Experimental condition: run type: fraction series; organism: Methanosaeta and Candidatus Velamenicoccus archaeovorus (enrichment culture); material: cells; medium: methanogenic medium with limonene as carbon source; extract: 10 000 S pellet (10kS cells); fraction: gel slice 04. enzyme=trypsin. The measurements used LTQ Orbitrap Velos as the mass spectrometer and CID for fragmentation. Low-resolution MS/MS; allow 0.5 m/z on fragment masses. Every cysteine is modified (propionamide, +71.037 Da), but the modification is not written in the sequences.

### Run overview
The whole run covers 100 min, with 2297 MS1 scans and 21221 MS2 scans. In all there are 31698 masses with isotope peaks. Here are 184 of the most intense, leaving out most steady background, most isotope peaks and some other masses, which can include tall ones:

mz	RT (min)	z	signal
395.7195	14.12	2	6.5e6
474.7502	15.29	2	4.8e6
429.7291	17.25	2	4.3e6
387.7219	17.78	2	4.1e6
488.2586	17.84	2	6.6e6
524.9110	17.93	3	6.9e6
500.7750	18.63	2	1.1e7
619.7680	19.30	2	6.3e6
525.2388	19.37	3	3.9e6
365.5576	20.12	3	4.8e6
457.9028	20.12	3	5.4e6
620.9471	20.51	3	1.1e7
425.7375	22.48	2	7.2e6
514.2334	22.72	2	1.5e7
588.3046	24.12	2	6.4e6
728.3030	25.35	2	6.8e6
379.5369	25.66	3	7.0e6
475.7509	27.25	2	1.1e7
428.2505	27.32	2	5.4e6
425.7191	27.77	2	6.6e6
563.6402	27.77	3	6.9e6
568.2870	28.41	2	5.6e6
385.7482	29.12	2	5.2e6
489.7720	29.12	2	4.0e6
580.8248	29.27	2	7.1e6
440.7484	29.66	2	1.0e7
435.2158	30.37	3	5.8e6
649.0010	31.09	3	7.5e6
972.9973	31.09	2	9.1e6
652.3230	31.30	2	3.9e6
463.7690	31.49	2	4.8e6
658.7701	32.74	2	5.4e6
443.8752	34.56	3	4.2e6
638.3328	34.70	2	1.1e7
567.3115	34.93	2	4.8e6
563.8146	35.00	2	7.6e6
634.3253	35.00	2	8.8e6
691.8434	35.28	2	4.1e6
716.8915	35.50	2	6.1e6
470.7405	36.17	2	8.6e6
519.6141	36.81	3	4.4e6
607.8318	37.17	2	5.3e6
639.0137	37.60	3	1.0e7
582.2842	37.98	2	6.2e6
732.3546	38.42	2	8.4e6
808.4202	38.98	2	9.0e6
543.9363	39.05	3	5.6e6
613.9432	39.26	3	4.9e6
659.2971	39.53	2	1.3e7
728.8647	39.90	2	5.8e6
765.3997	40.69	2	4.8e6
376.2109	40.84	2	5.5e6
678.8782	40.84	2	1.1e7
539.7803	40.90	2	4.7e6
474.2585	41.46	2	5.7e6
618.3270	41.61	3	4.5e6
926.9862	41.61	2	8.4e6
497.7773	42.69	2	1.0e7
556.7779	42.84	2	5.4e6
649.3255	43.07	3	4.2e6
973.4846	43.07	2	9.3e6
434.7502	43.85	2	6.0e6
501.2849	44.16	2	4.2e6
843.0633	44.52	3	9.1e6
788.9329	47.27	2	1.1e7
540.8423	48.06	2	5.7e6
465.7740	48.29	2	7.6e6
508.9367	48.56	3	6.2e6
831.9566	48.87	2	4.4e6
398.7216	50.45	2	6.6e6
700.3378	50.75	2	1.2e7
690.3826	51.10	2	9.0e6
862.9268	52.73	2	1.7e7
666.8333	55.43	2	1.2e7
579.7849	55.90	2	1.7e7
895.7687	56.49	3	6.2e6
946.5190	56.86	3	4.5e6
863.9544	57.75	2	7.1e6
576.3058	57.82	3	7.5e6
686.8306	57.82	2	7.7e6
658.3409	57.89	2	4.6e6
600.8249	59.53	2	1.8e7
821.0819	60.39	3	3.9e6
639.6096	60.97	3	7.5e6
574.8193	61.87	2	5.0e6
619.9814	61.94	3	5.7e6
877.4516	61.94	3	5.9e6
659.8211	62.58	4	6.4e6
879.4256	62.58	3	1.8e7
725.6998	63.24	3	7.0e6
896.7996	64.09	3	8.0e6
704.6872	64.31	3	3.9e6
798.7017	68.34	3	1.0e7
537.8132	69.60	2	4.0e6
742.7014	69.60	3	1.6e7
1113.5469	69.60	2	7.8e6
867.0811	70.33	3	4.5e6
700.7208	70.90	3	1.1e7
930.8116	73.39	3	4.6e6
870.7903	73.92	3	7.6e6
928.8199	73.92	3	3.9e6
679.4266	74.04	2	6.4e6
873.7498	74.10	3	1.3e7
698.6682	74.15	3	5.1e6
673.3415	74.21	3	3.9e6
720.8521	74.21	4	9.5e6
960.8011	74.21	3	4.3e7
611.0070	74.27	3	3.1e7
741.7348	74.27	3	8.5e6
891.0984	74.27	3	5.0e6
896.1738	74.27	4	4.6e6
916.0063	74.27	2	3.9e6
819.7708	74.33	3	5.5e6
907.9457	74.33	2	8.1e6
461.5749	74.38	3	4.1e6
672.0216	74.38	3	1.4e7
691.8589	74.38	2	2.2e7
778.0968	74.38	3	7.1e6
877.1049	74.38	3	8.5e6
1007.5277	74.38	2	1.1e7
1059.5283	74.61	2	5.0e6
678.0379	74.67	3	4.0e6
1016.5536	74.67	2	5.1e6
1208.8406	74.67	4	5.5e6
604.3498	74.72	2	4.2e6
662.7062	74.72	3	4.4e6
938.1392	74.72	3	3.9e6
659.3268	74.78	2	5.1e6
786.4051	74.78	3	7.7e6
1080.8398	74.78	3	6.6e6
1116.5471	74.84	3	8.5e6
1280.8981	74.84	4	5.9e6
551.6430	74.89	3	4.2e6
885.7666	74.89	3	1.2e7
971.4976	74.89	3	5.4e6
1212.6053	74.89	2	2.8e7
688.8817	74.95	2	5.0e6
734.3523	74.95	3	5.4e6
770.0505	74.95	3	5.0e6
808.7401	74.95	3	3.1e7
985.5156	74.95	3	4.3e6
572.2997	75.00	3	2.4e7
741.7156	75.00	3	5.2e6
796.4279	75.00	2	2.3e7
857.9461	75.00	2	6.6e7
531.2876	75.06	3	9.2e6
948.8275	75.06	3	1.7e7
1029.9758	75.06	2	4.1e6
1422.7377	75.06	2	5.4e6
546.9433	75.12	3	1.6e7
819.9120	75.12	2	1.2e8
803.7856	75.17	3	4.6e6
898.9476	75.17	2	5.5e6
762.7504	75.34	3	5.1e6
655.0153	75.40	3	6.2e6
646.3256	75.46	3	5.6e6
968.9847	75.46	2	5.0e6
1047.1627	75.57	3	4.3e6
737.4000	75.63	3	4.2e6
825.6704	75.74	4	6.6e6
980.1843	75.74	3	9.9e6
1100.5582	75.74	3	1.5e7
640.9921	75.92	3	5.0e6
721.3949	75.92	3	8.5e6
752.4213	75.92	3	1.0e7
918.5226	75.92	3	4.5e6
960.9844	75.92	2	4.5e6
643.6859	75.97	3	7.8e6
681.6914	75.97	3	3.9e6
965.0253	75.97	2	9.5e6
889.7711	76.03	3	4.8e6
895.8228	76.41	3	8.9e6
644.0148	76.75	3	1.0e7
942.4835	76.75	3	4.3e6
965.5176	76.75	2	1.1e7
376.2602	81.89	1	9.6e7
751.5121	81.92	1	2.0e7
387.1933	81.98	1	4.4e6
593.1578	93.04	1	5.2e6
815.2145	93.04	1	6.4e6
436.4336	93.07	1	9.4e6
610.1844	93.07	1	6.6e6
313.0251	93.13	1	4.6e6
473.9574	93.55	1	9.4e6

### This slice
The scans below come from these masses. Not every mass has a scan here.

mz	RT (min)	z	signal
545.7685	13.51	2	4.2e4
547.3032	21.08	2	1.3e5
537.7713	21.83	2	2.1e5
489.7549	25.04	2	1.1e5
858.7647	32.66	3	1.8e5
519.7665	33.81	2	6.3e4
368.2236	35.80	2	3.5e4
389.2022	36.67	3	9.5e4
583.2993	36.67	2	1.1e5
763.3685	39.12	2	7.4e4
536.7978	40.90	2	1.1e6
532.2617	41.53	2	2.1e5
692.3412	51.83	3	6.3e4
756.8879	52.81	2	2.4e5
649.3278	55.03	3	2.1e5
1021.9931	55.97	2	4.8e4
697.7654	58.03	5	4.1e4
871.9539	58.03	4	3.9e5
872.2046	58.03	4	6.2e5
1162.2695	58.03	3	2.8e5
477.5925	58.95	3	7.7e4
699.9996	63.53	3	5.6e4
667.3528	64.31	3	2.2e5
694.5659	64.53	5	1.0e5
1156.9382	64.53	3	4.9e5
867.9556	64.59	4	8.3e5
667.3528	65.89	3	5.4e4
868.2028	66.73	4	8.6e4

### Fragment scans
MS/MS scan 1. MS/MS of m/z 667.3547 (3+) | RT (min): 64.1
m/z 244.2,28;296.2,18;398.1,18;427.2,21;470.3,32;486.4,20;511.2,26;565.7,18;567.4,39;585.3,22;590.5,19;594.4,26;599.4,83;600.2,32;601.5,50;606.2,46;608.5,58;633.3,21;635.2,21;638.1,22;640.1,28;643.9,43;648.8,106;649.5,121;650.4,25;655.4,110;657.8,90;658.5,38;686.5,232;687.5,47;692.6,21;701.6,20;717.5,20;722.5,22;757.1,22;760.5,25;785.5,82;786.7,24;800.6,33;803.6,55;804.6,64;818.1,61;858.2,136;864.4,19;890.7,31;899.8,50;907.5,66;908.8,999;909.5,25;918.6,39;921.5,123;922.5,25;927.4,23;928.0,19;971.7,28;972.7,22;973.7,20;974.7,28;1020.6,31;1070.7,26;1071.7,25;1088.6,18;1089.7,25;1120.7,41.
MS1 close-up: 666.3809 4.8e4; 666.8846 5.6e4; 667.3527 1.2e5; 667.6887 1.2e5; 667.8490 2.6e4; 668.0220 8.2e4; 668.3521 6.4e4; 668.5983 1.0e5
Peak identities: 470.3 = y4, 599.4 = y5 +E, 686.5 = y6 +S, 785.5 = y7 +V, 971.7 = y8 +W, 722.5 = y12++, 800.6 = y14++ +GV, 858.2 = y15++ +N[Deamidated], 908.8 = y16++ +T, 608.5 = b11++, 657.8 = b12++ +V, 701.6 = b13++ +S, 648.8 = b12-H2O++, 687.5 = y6 isotope, 786.7 = y7 isotope, 972.7 = y8 isotope
ID: AITN[Deamidated]GVHFSTWVSEPILK
ID confidence: highly likely, 95%

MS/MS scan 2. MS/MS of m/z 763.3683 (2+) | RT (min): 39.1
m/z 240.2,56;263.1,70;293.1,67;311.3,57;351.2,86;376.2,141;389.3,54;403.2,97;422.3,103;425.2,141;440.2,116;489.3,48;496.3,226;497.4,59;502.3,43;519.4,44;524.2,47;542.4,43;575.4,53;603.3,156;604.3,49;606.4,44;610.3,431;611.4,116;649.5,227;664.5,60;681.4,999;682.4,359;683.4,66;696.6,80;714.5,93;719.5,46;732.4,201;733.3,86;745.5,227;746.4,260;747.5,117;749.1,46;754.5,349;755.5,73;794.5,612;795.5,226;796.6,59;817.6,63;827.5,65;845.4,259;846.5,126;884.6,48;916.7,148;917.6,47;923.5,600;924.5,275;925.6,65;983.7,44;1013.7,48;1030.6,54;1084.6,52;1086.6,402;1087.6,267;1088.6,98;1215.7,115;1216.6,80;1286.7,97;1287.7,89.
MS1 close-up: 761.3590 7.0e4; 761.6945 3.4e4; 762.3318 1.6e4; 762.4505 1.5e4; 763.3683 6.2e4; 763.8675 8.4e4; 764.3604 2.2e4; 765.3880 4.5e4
Peak identities: 425.2 = y3 +YSR, 496.3 = y4 +A, 610.3 = y5 +N, 681.4 = y6 +A, 794.5 = y7 +I, 923.5 = y8 +E, 1086.6 = y9 +Y, 1215.7 = y10 +E, 1286.7 = y11 +A, 240.2 = b2 +[Gln->pyro-Glu]-QK, 311.3 = b3 +A, 440.2 = b4 +E, 603.3 = b5 +Y, 732.4 = b6 +E, 845.4 = b7 +I, 1030.6 = b9 +AN, 293.1 = b3-H2O, 422.3 = b4-H2O, 827.5 = b7-H2O, 1013.7 = b9-NH3, 1084.6 = b10-NH3, 575.4 = a5, 754.5 = precursor-H2O++, 497.4 = y4 isotope, 604.3 = b5 isotope, 611.4 = y5 isotope, 682.4 = y6 isotope, 733.3 = b6 isotope, 795.5 = y7 isotope, 846.5 = b7 isotope, 924.5 = y8 isotope, 1087.6 = y9 isotope, 1216.6 = y10 isotope, 1287.7 = y11 isotope
ID: [Gln->pyro-Glu]-QKAEYEIANAYSR
ID confidence: almost certain, 99%

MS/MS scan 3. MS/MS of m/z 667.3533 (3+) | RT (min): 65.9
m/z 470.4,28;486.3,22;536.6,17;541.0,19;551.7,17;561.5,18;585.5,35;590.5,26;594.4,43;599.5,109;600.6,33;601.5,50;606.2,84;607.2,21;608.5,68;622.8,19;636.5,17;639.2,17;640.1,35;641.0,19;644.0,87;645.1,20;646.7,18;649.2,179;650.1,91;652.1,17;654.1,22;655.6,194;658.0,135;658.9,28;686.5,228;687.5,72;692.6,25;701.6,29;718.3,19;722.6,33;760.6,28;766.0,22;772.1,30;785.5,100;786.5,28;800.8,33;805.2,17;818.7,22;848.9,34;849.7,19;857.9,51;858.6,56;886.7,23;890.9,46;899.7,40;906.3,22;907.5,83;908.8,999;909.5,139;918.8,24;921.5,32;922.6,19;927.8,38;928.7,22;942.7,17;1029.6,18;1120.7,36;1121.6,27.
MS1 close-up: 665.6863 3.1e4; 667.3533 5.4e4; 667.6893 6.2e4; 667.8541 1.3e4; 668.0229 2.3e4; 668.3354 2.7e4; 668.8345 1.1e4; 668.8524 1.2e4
Same precursor as scan 1, but 2 min later. Shared peaks include that scan's b12++, b13++, y4, y5, y6, y7, y12++ and y16++.
Peak identities: 470.4 = y4, 599.5 = y5 +E, 686.5 = y6 +S, 785.5 = y7 +V, 654.1 = y11++, 722.6 = y12++ +H, 772.1 = y13++ +V, 908.8 = y16++ +TN[Deamidated]G, 606.2 = y16+++, 644.0 = y17+++ +I, 608.5 = b11++, 658.0 = b12++ +V, 701.6 = b13++ +S, 766.0 = b14++ +E, 927.8 = b17++ +PIL, 649.2 = b12-H2O++, 600.6 = y5 isotope, 687.5 = y6 isotope, 786.5 = y7 isotope
ID: AITN[Deamidated]GVHFSTWVSEPILK
ID confidence: highly likely, 90%

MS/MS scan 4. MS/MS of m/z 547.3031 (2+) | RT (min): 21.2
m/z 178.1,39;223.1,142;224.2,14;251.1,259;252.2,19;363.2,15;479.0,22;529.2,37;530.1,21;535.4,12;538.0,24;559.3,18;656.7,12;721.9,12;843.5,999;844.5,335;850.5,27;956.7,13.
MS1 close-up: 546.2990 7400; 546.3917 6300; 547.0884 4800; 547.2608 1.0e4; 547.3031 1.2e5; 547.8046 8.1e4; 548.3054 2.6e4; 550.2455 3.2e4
Peak identities: 843.5 = y8, 479.0 = y9++ +I, 251.1 = b2 +HI, 223.1 = a2, 844.5 = y8 isotope
ID: HIPVIASNDK
ID confidence: about even, 60%

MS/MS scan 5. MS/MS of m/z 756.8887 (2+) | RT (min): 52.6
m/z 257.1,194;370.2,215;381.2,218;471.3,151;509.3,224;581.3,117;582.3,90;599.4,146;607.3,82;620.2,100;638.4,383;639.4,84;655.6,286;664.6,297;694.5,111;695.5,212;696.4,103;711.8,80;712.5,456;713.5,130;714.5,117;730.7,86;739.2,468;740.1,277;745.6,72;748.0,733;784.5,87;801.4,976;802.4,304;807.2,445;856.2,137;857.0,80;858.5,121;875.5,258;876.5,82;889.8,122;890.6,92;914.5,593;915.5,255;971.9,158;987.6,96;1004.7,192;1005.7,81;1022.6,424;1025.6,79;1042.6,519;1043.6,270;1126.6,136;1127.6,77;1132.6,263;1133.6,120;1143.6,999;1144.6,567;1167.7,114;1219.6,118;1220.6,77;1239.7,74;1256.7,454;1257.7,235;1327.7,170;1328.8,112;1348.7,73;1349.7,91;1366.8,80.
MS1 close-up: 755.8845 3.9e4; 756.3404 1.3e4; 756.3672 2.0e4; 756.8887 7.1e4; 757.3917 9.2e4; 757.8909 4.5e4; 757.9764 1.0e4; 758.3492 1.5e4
Peak identities: 381.2 = y3 +SFK, 509.3 = y4 +Q, 638.4 = y5 +E, 801.4 = y6 +Y, 914.5 = y7 +L, 1042.6 = y8 +Q, 1143.6 = y9 +T, 1256.7 = y10 +L, 1327.7 = y11 +A, 664.6 = y11++, 257.1 = b3 +NAA, 370.2 = b4 +L, 471.3 = b5 +T, 599.4 = b6 +Q, 712.5 = b7 +L, 875.5 = b8 +Y, 1004.7 = b9 +E, 1132.6 = b10 +Q, 1219.6 = b11 +S, 1366.8 = b12 +F, 1025.6 = y8-NH3, 1126.6 = y9-NH3, 1239.7 = y10-NH3, 581.3 = b6-H2O, 694.5 = b7-H2O, 695.5 = b7-NH3, 858.5 = b8-NH3, 987.6 = b9-NH3, 1348.7 = b12-H2O, 1349.7 = b12-NH3, 748.0 = precursor-H2O++, 639.4 = y5 isotope, 696.4 = b7-NH3 isotope, 713.5 = b7 isotope, 802.4 = y6 isotope, 876.5 = b8 isotope, 915.5 = y7 isotope, 1005.7 = b9 isotope, 1043.6 = y8 isotope, 1127.6 = y9-NH3 isotope, 1133.6 = b10 isotope, 1144.6 = y9 isotope, 1220.6 = b11 isotope, 1257.7 = y10 isotope, 1328.8 = y11 isotope
ID: NAALTQLYEQSFK
ID confidence: almost certain, 99%

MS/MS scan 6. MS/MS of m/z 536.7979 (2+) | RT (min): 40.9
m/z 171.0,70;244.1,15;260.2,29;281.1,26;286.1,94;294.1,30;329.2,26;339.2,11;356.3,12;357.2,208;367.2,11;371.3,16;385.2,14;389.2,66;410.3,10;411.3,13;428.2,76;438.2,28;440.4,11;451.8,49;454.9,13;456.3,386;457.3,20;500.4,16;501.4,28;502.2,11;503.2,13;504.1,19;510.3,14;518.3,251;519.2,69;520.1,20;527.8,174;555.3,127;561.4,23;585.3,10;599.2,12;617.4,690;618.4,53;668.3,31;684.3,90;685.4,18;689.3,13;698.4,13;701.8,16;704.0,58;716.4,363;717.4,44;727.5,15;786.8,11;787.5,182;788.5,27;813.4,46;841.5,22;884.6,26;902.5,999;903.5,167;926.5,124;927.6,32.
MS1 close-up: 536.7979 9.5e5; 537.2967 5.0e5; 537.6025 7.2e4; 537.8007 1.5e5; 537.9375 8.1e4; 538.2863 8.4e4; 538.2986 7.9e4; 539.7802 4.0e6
Peak identities: 260.2 = y2 +LK, 389.2 = y3 +E, 518.3 = y4 +E, 617.4 = y5 +V, 716.4 = y6 +V, 787.5 = y7 +A, 902.5 = y8 +D, 451.8 = y8++, 171.0 = b2 +AV, 286.1 = b3 +D, 357.2 = b4 +A, 456.3 = b5 +V, 555.3 = b6 +V, 684.3 = b7 +E, 813.4 = b8 +E, 926.5 = b9 +L, 884.6 = y8-H2O, 438.2 = b5-H2O, 329.2 = a4, 428.2 = a5, 527.8 = precursor-H2O++, 457.3 = b5 isotope, 519.2 = y4 isotope, 618.4 = y5 isotope, 685.4 = b7 isotope, 717.4 = y6 isotope, 788.5 = y7 isotope, 903.5 = y8 isotope, 927.6 = b9 isotope
ID: AVDAVVEELK
ID confidence: almost certain, 99%

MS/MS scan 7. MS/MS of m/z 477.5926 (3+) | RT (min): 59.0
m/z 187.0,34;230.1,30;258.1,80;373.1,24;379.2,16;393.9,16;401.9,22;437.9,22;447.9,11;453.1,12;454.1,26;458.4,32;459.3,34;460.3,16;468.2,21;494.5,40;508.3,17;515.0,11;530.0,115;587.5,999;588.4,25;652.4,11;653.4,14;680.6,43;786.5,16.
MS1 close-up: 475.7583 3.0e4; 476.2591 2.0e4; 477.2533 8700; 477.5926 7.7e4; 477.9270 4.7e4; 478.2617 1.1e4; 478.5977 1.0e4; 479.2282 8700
Peak identities: 437.9 = y7++, 494.5 = y8++ +L, 530.0 = y9++ +A, 587.5 = y10++ +D, 680.6 = y11++ +W, 454.1 = y11+++, 258.1 = b2 +AW, 373.1 = b3 +D, 230.1 = a2
ID: AWDALEELKLSR
ID confidence: highly likely, 90%

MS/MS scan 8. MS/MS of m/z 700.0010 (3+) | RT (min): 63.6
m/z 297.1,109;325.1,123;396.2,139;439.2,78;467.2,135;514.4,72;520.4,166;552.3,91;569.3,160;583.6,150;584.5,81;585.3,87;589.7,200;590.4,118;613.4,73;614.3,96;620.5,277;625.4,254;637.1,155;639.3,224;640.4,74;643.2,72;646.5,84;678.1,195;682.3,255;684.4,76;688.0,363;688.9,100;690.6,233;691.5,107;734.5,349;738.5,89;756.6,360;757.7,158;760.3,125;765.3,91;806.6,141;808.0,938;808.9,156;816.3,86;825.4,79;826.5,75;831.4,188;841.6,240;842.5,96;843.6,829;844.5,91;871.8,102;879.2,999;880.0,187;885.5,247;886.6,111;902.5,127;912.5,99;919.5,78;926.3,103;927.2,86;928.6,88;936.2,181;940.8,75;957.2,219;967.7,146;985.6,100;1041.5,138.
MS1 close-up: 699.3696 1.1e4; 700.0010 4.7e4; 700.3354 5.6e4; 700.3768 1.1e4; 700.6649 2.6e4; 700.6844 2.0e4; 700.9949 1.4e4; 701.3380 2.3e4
Peak identities: 569.3 = y5, 684.4 = y6 +D, 831.4 = y7 +F, 902.5 = y8 +A, 520.4 = y9++ +H, 620.5 = y11++ +AE, 678.1 = y12++ +D, 734.5 = y13++ +I, 808.0 = y14++ +F, 843.6 = y15++ +A, 879.2 = y16++ +A, 928.6 = y17++ +V, 957.2 = y18++ +G, 985.6 = y19++ +G, 765.3 = b15++, 940.8 = b18++ +STY, 552.3 = y5-NH3, 919.5 = y17-H2O++, 325.1 = b4-NH3, 396.2 = b5-NH3, 467.2 = b6-NH3, 614.3 = b7-NH3, 756.6 = b15-H2O++
ID: QGGVAAFIDAEHAFDSTYAK
ID confidence: almost certain, 99%

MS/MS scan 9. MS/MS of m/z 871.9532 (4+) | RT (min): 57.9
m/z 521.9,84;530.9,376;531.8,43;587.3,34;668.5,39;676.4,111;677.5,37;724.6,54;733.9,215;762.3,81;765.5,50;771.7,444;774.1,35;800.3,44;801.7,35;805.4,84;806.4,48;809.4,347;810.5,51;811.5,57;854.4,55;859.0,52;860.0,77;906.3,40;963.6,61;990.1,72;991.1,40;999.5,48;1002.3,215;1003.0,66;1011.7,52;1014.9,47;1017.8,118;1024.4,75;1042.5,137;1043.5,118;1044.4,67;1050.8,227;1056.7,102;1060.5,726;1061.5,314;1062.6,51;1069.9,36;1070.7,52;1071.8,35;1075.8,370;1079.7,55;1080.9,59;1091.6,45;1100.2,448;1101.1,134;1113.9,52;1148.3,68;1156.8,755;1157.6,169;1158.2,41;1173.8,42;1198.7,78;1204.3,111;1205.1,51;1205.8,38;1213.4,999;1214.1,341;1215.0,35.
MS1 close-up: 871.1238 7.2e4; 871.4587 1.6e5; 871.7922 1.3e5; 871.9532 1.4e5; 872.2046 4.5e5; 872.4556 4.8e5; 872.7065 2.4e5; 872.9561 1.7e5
Peak identities: 676.4 = y8, 805.4 = y9 +E, 963.6 = y11 +SA, 1060.5 = y12 +P, 530.9 = y12++, 1002.3 = b20++, 1050.8 = b21++ +P, 1100.2 = b22++ +V, 1156.8 = b23++ +I, 1213.4 = b24++ +I, 1042.5 = y12-H2O, 1204.3 = b24-H2O++, 677.5 = y8 isotope, 806.4 = y9 isotope, 1061.5 = y12 isotope
ID: IIGIDLGTSNSAASVM[Oxidation]EGNRPVIIPSAEGTTVGGGK
ID confidence: highly likely, 90%

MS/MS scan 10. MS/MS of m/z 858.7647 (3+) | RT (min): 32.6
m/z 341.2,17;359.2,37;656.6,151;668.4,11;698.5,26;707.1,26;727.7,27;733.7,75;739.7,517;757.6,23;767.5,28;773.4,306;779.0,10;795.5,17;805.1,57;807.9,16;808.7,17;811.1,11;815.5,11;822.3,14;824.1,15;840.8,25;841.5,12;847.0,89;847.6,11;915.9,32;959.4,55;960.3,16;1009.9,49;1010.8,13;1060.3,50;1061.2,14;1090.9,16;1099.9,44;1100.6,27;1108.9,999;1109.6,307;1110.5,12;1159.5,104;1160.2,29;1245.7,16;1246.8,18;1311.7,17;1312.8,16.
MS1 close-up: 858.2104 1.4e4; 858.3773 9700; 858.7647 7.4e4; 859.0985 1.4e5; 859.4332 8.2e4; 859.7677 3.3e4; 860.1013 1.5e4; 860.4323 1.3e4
Peak identities: 656.6 = y13++, 757.6 = y15++ +TT, 915.9 = y18++ +NTT, 959.4 = y19++ +S, 1009.9 = y20++ +T, 1060.3 = y21++ +T, 1108.9 = y22++ +P, 739.7 = y22+++, 1159.5 = y23++ +T, 773.4 = y23+++, 359.2 = b4, 1100.6 = y11-NH3
ID: SGLTPTTSNTTTTPPGSASFGNPRPK
ID confidence: highly likely, 90%

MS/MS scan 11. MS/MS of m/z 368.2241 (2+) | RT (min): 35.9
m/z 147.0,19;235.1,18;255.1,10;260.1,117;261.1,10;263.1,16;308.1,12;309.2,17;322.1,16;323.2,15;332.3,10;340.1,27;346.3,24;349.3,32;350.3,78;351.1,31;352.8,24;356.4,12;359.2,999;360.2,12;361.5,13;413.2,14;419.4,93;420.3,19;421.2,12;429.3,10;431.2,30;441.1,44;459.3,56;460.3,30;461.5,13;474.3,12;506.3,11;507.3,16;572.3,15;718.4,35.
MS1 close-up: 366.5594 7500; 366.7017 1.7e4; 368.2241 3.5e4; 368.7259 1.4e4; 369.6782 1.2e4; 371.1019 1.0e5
Peak identities: no ion series assigned
ID: no confident match

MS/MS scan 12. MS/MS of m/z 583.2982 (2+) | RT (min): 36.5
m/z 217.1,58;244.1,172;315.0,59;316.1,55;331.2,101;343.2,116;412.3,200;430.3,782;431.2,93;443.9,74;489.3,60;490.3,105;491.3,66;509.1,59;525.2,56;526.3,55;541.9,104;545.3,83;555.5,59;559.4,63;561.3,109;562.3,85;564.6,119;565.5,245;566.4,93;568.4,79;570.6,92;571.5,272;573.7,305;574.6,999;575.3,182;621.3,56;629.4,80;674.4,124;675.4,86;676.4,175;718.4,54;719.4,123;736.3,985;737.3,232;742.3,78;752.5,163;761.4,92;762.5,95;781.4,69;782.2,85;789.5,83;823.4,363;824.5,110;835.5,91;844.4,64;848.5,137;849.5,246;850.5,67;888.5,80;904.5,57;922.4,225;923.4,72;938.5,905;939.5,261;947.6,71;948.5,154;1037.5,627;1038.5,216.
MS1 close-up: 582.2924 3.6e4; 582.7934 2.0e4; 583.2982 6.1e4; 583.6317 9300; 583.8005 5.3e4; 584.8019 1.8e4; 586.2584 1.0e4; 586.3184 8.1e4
Peak identities: 244.1 = y2 +PK, 331.2 = y3 +S, 430.3 = y4 +V, 545.3 = y5 +D, 676.4 = y6 +M, 823.4 = y7 +F, 938.5 = y8 +D, 1037.5 = y9 +V, 343.2 = b3 +KVD, 490.3 = b4 +F, 621.3 = b5 +M, 736.3 = b6 +D, 835.5 = b7 +V, 922.4 = b8 +S, 718.4 = b6-H2O, 719.4 = b6-NH3, 904.5 = b8-H2O, 412.3 = y4-H2O or y7++, 574.6 = precursor-H2O++, 431.2 = y4 isotope, 737.3 = b6 isotope, 824.5 = y7 isotope, 923.4 = b8 isotope, 939.5 = y8 isotope, 1038.5 = y9 isotope
ID: KVDFMDVSPK
ID confidence: almost certain, 99%

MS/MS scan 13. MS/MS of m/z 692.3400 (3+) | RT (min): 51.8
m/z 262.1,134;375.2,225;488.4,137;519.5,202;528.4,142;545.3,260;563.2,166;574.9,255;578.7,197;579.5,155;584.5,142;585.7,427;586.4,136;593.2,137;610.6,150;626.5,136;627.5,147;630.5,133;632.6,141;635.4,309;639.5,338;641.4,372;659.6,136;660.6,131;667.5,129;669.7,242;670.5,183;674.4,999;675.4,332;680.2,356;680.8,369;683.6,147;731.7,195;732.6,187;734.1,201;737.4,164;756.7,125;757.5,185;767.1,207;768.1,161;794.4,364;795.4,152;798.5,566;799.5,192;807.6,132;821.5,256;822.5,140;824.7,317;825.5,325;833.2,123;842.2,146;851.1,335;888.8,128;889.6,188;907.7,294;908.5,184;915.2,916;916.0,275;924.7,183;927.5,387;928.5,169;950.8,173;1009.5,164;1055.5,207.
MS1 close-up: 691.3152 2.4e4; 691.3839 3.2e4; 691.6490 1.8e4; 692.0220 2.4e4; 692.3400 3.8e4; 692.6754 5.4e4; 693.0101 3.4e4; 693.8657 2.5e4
Peak identities: 262.1 = y2 +DK, 488.4 = y4 +LI, 635.4 = y5 +F, 798.5 = y6 +Y, 927.5 = y7 +E, 1055.5 = y8 +Q, 528.4 = y8++, 641.4 = y10++ +PE, 807.6 = y13++ +TCG, 924.7 = y15++ +FS, 737.4 = b6, 574.9 = b10++, 639.5 = b11++ +E, 907.7 = b15++, 545.3 = b5-H2O, 630.5 = b11-H2O++, 375.2 = y3 or b3, 794.4 = b7 or b13++, 851.1 = y14++ or b14++, 799.5 = y6 isotope, 928.5 = y7 isotope
ID: KVFSTCGPEQEYFLIDK
ID confidence: almost certain, 99%

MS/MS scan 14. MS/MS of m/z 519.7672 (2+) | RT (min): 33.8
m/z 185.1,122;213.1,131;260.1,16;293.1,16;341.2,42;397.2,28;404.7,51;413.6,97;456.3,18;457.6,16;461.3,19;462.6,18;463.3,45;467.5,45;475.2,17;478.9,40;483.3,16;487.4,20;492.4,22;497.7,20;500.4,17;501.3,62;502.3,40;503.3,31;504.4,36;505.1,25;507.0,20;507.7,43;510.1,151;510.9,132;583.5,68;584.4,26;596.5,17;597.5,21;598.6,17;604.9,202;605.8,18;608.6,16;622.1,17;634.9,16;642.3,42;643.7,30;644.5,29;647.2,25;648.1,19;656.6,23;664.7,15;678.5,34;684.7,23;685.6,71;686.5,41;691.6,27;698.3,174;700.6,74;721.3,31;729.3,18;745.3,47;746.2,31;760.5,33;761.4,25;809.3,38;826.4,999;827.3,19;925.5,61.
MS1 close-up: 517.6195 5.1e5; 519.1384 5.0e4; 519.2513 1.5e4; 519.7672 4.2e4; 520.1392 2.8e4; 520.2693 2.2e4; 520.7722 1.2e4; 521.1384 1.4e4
Peak identities: 397.2 = y3 +SYK, 698.3 = y5 +DW, 826.4 = y6 +Q, 413.6 = y6++, 925.5 = y7 +V, 463.3 = y7++, 213.1 = b2 +IV, 341.2 = b3 +Q, 456.3 = b4 +D, 642.3 = b5 +W, 809.3 = y6-NH3, 185.1 = a2, 827.3 = y6 isotope
ID: IVQDWSYK
ID confidence: almost certain, 99%

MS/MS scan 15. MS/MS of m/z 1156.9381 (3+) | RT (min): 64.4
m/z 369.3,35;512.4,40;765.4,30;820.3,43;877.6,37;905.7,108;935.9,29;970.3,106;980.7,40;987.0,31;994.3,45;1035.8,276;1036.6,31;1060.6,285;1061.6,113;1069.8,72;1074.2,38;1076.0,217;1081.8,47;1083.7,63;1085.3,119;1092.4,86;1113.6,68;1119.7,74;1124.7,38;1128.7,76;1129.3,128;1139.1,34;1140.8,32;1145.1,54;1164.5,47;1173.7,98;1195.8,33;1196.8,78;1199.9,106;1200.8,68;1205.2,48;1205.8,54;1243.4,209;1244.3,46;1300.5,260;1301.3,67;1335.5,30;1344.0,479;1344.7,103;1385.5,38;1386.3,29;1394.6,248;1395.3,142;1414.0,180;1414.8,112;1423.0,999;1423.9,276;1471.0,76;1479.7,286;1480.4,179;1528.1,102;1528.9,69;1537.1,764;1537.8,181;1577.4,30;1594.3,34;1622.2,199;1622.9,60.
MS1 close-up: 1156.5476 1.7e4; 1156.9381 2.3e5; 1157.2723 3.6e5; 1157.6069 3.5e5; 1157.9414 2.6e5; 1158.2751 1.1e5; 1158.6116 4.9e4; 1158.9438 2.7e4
Against scan 9, the neutral mass is about 15.99 Da lighter. Recurring here: scan 9's y12. Moved by the same mass, divided by the ion's charge: scan 9's b20++ to 994.3, b22++ to 1092.4, b24++ to 1205.2.
Peak identities: 1060.6 = y12, 1173.7 = y13 +I, 905.7 = y19++, 970.3 = y20++ +E, 1035.8 = y21++ +M, 1085.3 = y22++ +V, 1128.7 = y23++ +S, 1199.9 = y25++ +AA, 1243.4 = y26++ +S, 1344.0 = y28++ +SN, 1394.6 = y29++ +T, 1423.0 = y30++ +G, 1479.7 = y31++ +L, 1537.1 = y32++ +D, 1622.2 = y34++ +GI, 1081.8 = y34+++, 512.4 = b5, 994.3 = b20++, 1092.4 = b22++ +PV, 1205.2 = b24++ +II, 765.4 = b8-H2O, 1124.7 = b12-H2O, 369.3 = a4, 1300.5 = b14 or y27++, 1414.0 = y30-H2O++ or y30-NH3++, 1061.6 = y12 isotope
ID: IIGIDLGTSNSAASVMEGNRPVIIPSAEGTTVGGGK
ID confidence: almost certain, 99%

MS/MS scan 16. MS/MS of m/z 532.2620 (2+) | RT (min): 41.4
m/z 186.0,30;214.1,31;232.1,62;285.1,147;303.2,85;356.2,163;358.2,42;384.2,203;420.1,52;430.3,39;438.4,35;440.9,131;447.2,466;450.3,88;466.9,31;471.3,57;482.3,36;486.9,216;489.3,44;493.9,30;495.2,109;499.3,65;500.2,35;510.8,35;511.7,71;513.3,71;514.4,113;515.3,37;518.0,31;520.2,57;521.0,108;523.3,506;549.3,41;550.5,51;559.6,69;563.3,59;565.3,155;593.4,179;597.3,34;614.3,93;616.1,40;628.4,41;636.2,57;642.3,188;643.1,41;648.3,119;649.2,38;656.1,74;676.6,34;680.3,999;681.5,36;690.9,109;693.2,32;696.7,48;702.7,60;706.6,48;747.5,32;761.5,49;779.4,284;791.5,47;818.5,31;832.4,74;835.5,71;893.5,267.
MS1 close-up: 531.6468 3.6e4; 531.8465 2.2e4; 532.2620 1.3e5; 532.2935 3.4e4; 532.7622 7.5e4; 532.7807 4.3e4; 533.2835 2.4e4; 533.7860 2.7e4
Peak identities: 232.1 = y2 +GR, 303.2 = y3 +A, 450.3 = y4 +F, 565.3 = y5 +D, 680.3 = y6 +D, 779.4 = y7 +V, 893.5 = y8 +N, 447.2 = y8++, 285.1 = b3 +GLN, 384.2 = b4 +V, 499.3 = b5 +D, 614.3 = b6 +D, 832.4 = b8 +FA, 214.1 = y2-H2O, 482.3 = b5-NH3, 597.3 = b6-NH3, 356.2 = a4, 471.3 = a5, 523.3 = precursor-H2O++, 681.5 = y6 isotope
ID: GLNVDDFAGR
ID confidence: almost certain, 99%

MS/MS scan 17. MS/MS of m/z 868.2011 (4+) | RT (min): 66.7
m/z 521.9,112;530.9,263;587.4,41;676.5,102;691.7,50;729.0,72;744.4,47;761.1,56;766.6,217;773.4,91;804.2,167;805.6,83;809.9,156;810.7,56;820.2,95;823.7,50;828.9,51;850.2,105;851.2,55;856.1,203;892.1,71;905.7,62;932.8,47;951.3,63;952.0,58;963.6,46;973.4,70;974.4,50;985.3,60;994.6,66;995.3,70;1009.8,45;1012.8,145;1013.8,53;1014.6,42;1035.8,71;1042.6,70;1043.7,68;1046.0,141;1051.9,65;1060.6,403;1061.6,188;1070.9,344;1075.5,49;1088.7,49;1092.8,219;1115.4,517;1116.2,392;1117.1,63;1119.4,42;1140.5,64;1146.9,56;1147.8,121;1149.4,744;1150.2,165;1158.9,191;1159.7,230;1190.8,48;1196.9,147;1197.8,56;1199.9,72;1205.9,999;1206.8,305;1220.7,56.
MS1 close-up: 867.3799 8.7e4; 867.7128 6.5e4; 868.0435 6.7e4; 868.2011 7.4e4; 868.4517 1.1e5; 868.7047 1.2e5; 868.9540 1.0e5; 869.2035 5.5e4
Relative to scan 15, this peptide measures about 0.98 Da heavier. Shared peaks include scan 15's b20++, b22++, y12, y19++, y21++ and y25++.
Peak identities: 676.5 = y8, 805.6 = y9 +E, 963.6 = y11 +SA, 1060.6 = y12 +P, 530.9 = y12++, 820.2 = y17++, 905.7 = y19++ +GN, 1035.8 = y21++ +ME, 1199.9 = y25++, 994.6 = b20++, 1092.8 = b22++ +PV, 1149.4 = b23++ +I, 1205.9 = b24++ +I, 1061.6 = y12 isotope
ID: IIGIDLGTSN[Deamidated]SAASVMEGNRPVIIPSAEGTTVGGGK
ID confidence: about even, 60%
Alternative assignments: IIGIDLGTSNSAASVMEGN[Deamidated]RPVIIPSAEGTTVGGGK (less likely, 10%)

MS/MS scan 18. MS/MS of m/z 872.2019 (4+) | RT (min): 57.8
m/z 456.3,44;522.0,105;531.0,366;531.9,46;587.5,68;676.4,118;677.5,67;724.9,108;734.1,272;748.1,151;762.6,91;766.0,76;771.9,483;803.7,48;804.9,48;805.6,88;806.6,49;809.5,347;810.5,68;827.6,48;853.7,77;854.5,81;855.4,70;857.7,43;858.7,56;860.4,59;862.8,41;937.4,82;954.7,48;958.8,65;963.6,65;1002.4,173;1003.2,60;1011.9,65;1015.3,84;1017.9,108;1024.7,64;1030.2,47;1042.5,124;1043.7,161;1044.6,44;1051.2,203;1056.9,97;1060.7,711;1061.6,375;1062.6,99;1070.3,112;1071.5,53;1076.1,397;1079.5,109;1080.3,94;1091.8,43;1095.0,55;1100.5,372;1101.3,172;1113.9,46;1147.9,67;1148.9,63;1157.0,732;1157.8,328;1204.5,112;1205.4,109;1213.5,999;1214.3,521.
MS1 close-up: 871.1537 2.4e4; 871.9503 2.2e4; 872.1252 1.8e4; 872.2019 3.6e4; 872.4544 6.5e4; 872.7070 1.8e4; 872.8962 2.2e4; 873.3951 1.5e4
Peak identities: 676.4 = y8, 805.6 = y9 +E, 963.6 = y11 +SA, 1060.7 = y12 +P, 531.0 = y12++, 1043.7 = y21++, 1002.4 = b20++, 1051.2 = b21++ +P, 1100.5 = b22++ +V, 1157.0 = b23++ +I, 1213.5 = b24++ +I, 677.5 = y8 isotope, 806.6 = y9 isotope, 1061.6 = y12 isotope
ID: IIGIDLGTSN[Deamidated]SAASVM[Oxidation]EGNRPVIIPSAEGTTVGGGK
ID confidence: about even, 45%
Alternative assignments: IIGIDLGTSNSAASVM[Oxidation]EGN[Deamidated]RPVIIPSAEGTTVGGGK (less likely, 20%)

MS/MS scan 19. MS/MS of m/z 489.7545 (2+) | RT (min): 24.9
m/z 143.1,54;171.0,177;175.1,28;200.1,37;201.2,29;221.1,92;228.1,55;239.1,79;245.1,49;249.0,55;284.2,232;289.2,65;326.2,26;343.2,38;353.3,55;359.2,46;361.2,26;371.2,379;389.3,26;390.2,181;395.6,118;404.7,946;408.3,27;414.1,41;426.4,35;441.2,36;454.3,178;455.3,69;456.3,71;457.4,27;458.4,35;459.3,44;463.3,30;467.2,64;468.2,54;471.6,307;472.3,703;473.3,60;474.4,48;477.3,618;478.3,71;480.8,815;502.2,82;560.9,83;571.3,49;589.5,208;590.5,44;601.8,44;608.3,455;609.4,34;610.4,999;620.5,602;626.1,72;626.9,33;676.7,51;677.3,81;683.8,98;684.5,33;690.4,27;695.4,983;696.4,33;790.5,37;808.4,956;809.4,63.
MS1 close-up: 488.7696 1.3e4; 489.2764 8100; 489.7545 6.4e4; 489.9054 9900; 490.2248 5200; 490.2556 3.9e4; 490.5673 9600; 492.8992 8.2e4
Peak identities: 175.1 = y1 +R, 289.2 = y2 +N, 390.2 = y3 +T, 477.3 = y4 +S, 608.3 = y5 +M, 695.4 = y6 +S, 808.4 = y7 +L, 404.7 = y7++, 454.3 = y8++ +V, 171.0 = b2 +AV, 284.2 = b3 +L, 371.2 = b4 +S, 502.2 = b5 +M, 589.5 = b6 +S, 690.4 = b7 +T, 459.3 = y4-H2O, 677.3 = y6-H2O, 790.5 = y7-H2O, 395.6 = y7-H2O++, 353.3 = b4-H2O, 571.3 = b6-H2O, 143.1 = a2, 480.8 = precursor-H2O++, 478.3 = y4 isotope, 590.5 = b6 isotope, 609.4 = y5 isotope, 696.4 = y6 isotope, 809.4 = y7 isotope
ID: AVLSMSTNR
ID confidence: almost certain, 99%

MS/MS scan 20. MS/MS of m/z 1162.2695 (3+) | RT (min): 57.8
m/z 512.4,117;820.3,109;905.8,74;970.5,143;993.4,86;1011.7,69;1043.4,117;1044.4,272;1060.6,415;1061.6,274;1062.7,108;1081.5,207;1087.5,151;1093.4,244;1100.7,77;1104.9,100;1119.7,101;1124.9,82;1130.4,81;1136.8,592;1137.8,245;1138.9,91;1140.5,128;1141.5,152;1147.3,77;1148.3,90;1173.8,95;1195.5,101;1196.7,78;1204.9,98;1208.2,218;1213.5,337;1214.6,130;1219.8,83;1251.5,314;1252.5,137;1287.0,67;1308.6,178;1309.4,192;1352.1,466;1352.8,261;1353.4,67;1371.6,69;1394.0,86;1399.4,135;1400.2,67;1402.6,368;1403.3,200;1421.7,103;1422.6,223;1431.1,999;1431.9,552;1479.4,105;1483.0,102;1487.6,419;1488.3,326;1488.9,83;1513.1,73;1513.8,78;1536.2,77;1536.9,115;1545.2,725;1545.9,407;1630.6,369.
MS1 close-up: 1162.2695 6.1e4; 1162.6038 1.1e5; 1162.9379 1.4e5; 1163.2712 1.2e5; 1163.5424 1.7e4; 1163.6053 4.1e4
Compared with scan 15, this peptide measures about 15.99 Da heavier. Shared peaks include that scan's b5, y12, y13, y19++ and y20++. Shifted by that mass, divided by the ion's charge: that scan's y22++ to 1093.4, y23++ to 1136.8, y26++ to 1251.5, y28++ to 1352.1, y29++ to 1402.6.
Peak identities: 1060.6 = y12, 1173.8 = y13 +I, 1483.0 = y16 +PVI, 820.3 = y17++ +R, 905.8 = y19++ +GN, 970.5 = y20++ +E, 1093.4 = y22++ +VM[Oxidation], 1136.8 = y23++ +S, 1251.5 = y26++ +SAA, 1308.6 = y27++ +N, 1352.1 = y28++ +S, 1402.6 = y29++ +T, 1431.1 = y30++ +G, 1487.6 = y31++ +L, 1545.2 = y32++ +D, 1124.9 = y35+++ +IGI, 512.4 = b5, 1195.5 = b13-H2O, 1213.5 = b13 or b24++, 1061.6 = y12 isotope
ID: IIGIDLGTSNSAASVM[Oxidation]EGNRPVIIPSAEGTTVGGGK
ID confidence: highly likely, 90%

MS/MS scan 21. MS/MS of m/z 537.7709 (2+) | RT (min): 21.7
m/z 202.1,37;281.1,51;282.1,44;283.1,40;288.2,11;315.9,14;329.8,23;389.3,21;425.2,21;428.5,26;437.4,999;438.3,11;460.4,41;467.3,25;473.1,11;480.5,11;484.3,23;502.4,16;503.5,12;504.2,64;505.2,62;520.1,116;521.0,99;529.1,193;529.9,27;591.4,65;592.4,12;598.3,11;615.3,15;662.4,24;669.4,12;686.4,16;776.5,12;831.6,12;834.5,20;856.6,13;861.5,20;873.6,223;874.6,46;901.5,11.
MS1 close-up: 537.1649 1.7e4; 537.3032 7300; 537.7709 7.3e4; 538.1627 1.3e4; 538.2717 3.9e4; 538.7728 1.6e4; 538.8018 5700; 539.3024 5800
Peak identities: 288.2 = y2 +IR, 389.3 = y3 +T, 460.4 = y4 +A, 591.4 = y5 +M, 662.4 = y6 +A, 873.6 = y8 +PN, 437.4 = y8++, 202.1 = b2 +SN, 484.3 = b5 +PNA, 615.3 = b6 +M, 281.1 = b3-H2O, 467.3 = b5-NH3, 529.1 = precursor-H2O++, 592.4 = y5 isotope, 874.6 = y8 isotope
ID: SNPNAMATIR
ID confidence: almost certain, 99%

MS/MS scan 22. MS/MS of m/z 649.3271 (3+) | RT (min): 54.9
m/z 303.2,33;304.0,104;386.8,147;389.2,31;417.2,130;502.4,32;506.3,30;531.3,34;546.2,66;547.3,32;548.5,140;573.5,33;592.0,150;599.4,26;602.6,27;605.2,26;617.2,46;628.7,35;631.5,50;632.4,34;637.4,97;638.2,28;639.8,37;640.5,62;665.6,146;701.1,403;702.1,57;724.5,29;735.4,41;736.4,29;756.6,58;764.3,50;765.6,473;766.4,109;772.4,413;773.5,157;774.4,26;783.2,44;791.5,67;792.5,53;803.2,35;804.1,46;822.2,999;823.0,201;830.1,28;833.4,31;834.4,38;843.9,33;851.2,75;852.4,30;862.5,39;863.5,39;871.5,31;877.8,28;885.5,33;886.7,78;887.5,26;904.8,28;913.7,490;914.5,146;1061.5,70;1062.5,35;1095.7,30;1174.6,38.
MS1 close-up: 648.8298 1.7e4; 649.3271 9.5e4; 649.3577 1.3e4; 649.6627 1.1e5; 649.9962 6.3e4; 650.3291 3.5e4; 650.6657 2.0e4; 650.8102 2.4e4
Peak identities: 303.2 = y2 +KR, 772.4 = y6, 386.8 = y6++, 885.5 = y7 +I, 1095.7 = y9 +PL, 548.5 = y9++, 592.0 = y10++ +S, 665.6 = y11++ +F, 701.1 = y12++ +A, 765.6 = y13++ +E, 304.0 = b2 +CE, 417.2 = b3 +L, 546.2 = b4 +E, 617.2 = b5 +A, 764.3 = b6 +F, 1061.5 = b9 +SPL, 531.3 = b9++, 1174.6 = b10 +I, 833.4 = b7-H2O, 822.2 = y14++ or b14++, 773.5 = y6 isotope, 1062.5 = b9 isotope
ID: CELEAFSPLIPQDEKR
ID confidence: almost certain, 99%

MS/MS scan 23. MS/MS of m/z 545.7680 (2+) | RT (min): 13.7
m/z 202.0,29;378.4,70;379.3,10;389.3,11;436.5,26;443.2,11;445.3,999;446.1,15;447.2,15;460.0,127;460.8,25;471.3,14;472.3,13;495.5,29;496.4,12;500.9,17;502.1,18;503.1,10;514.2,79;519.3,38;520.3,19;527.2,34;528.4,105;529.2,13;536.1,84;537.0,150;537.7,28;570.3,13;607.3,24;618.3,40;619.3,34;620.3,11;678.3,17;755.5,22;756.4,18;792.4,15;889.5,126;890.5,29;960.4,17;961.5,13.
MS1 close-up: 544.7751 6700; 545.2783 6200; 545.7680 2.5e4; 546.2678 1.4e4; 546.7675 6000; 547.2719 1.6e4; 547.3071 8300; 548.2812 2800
Compared with scan 21, the neutral mass is about 15.99 Da heavier. Shared peaks include that scan's b2. Moved by the same mass, divided by the ion's charge: scan 21's y5 to 607.3, y8 to 889.5, y8++ to 445.3.
Peak identities: 607.3 = y5, 889.5 = y8 +PNA, 445.3 = y8++, 202.0 = b2 +SN, 537.0 = precursor-H2O++, 890.5 = y8 isotope
ID: SNPNAM[Oxidation]ATIR
ID confidence: almost certain, 99%

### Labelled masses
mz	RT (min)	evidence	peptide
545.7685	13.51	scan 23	SNPNAM[Oxidation]ATIR
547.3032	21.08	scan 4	HIPVIASNDK (uncertain)
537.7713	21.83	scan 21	SNPNAMATIR
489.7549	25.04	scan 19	AVLSMSTNR
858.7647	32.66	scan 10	SGLTPTTSNTTTTPPGSASFGNPRPK
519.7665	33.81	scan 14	IVQDWSYK
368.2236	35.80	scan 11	unassigned
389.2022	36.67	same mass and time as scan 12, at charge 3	KVDFMDVSPK
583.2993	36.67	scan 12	KVDFMDVSPK
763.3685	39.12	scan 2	[Gln->pyro-Glu]-QKAEYEIANAYSR
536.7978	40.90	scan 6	AVDAVVEELK
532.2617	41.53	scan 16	GLNVDDFAGR
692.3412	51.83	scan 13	KVFSTCGPEQEYFLIDK
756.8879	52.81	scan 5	NAALTQLYEQSFK
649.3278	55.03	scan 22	CELEAFSPLIPQDEKR
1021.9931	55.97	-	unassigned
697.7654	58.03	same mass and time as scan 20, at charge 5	IIGIDLGTSNSAASVM[Oxidation]EGNRPVIIPSAEGTTVGGGK
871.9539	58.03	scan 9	IIGIDLGTSNSAASVM[Oxidation]EGNRPVIIPSAEGTTVGGGK
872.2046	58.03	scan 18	IIGIDLGTSN[Deamidated]SAASVM[Oxidation]EGNRPVIIPSAEGTTVGGGK (only a guess)
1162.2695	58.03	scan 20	IIGIDLGTSNSAASVM[Oxidation]EGNRPVIIPSAEGTTVGGGK
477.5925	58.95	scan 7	AWDALEELKLSR
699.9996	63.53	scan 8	QGGVAAFIDAEHAFDSTYAK
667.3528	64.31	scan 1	AITN[Deamidated]GVHFSTWVSEPILK
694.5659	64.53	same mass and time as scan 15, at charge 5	IIGIDLGTSNSAASVMEGNRPVIIPSAEGTTVGGGK
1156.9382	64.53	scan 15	IIGIDLGTSNSAASVMEGNRPVIIPSAEGTTVGGGK
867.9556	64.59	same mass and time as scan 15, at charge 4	IIGIDLGTSNSAASVMEGNRPVIIPSAEGTTVGGGK
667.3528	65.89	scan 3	AITN[Deamidated]GVHFSTWVSEPILK
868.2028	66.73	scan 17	IIGIDLGTSN[Deamidated]SAASVMEGNRPVIIPSAEGTTVGGGK (uncertain)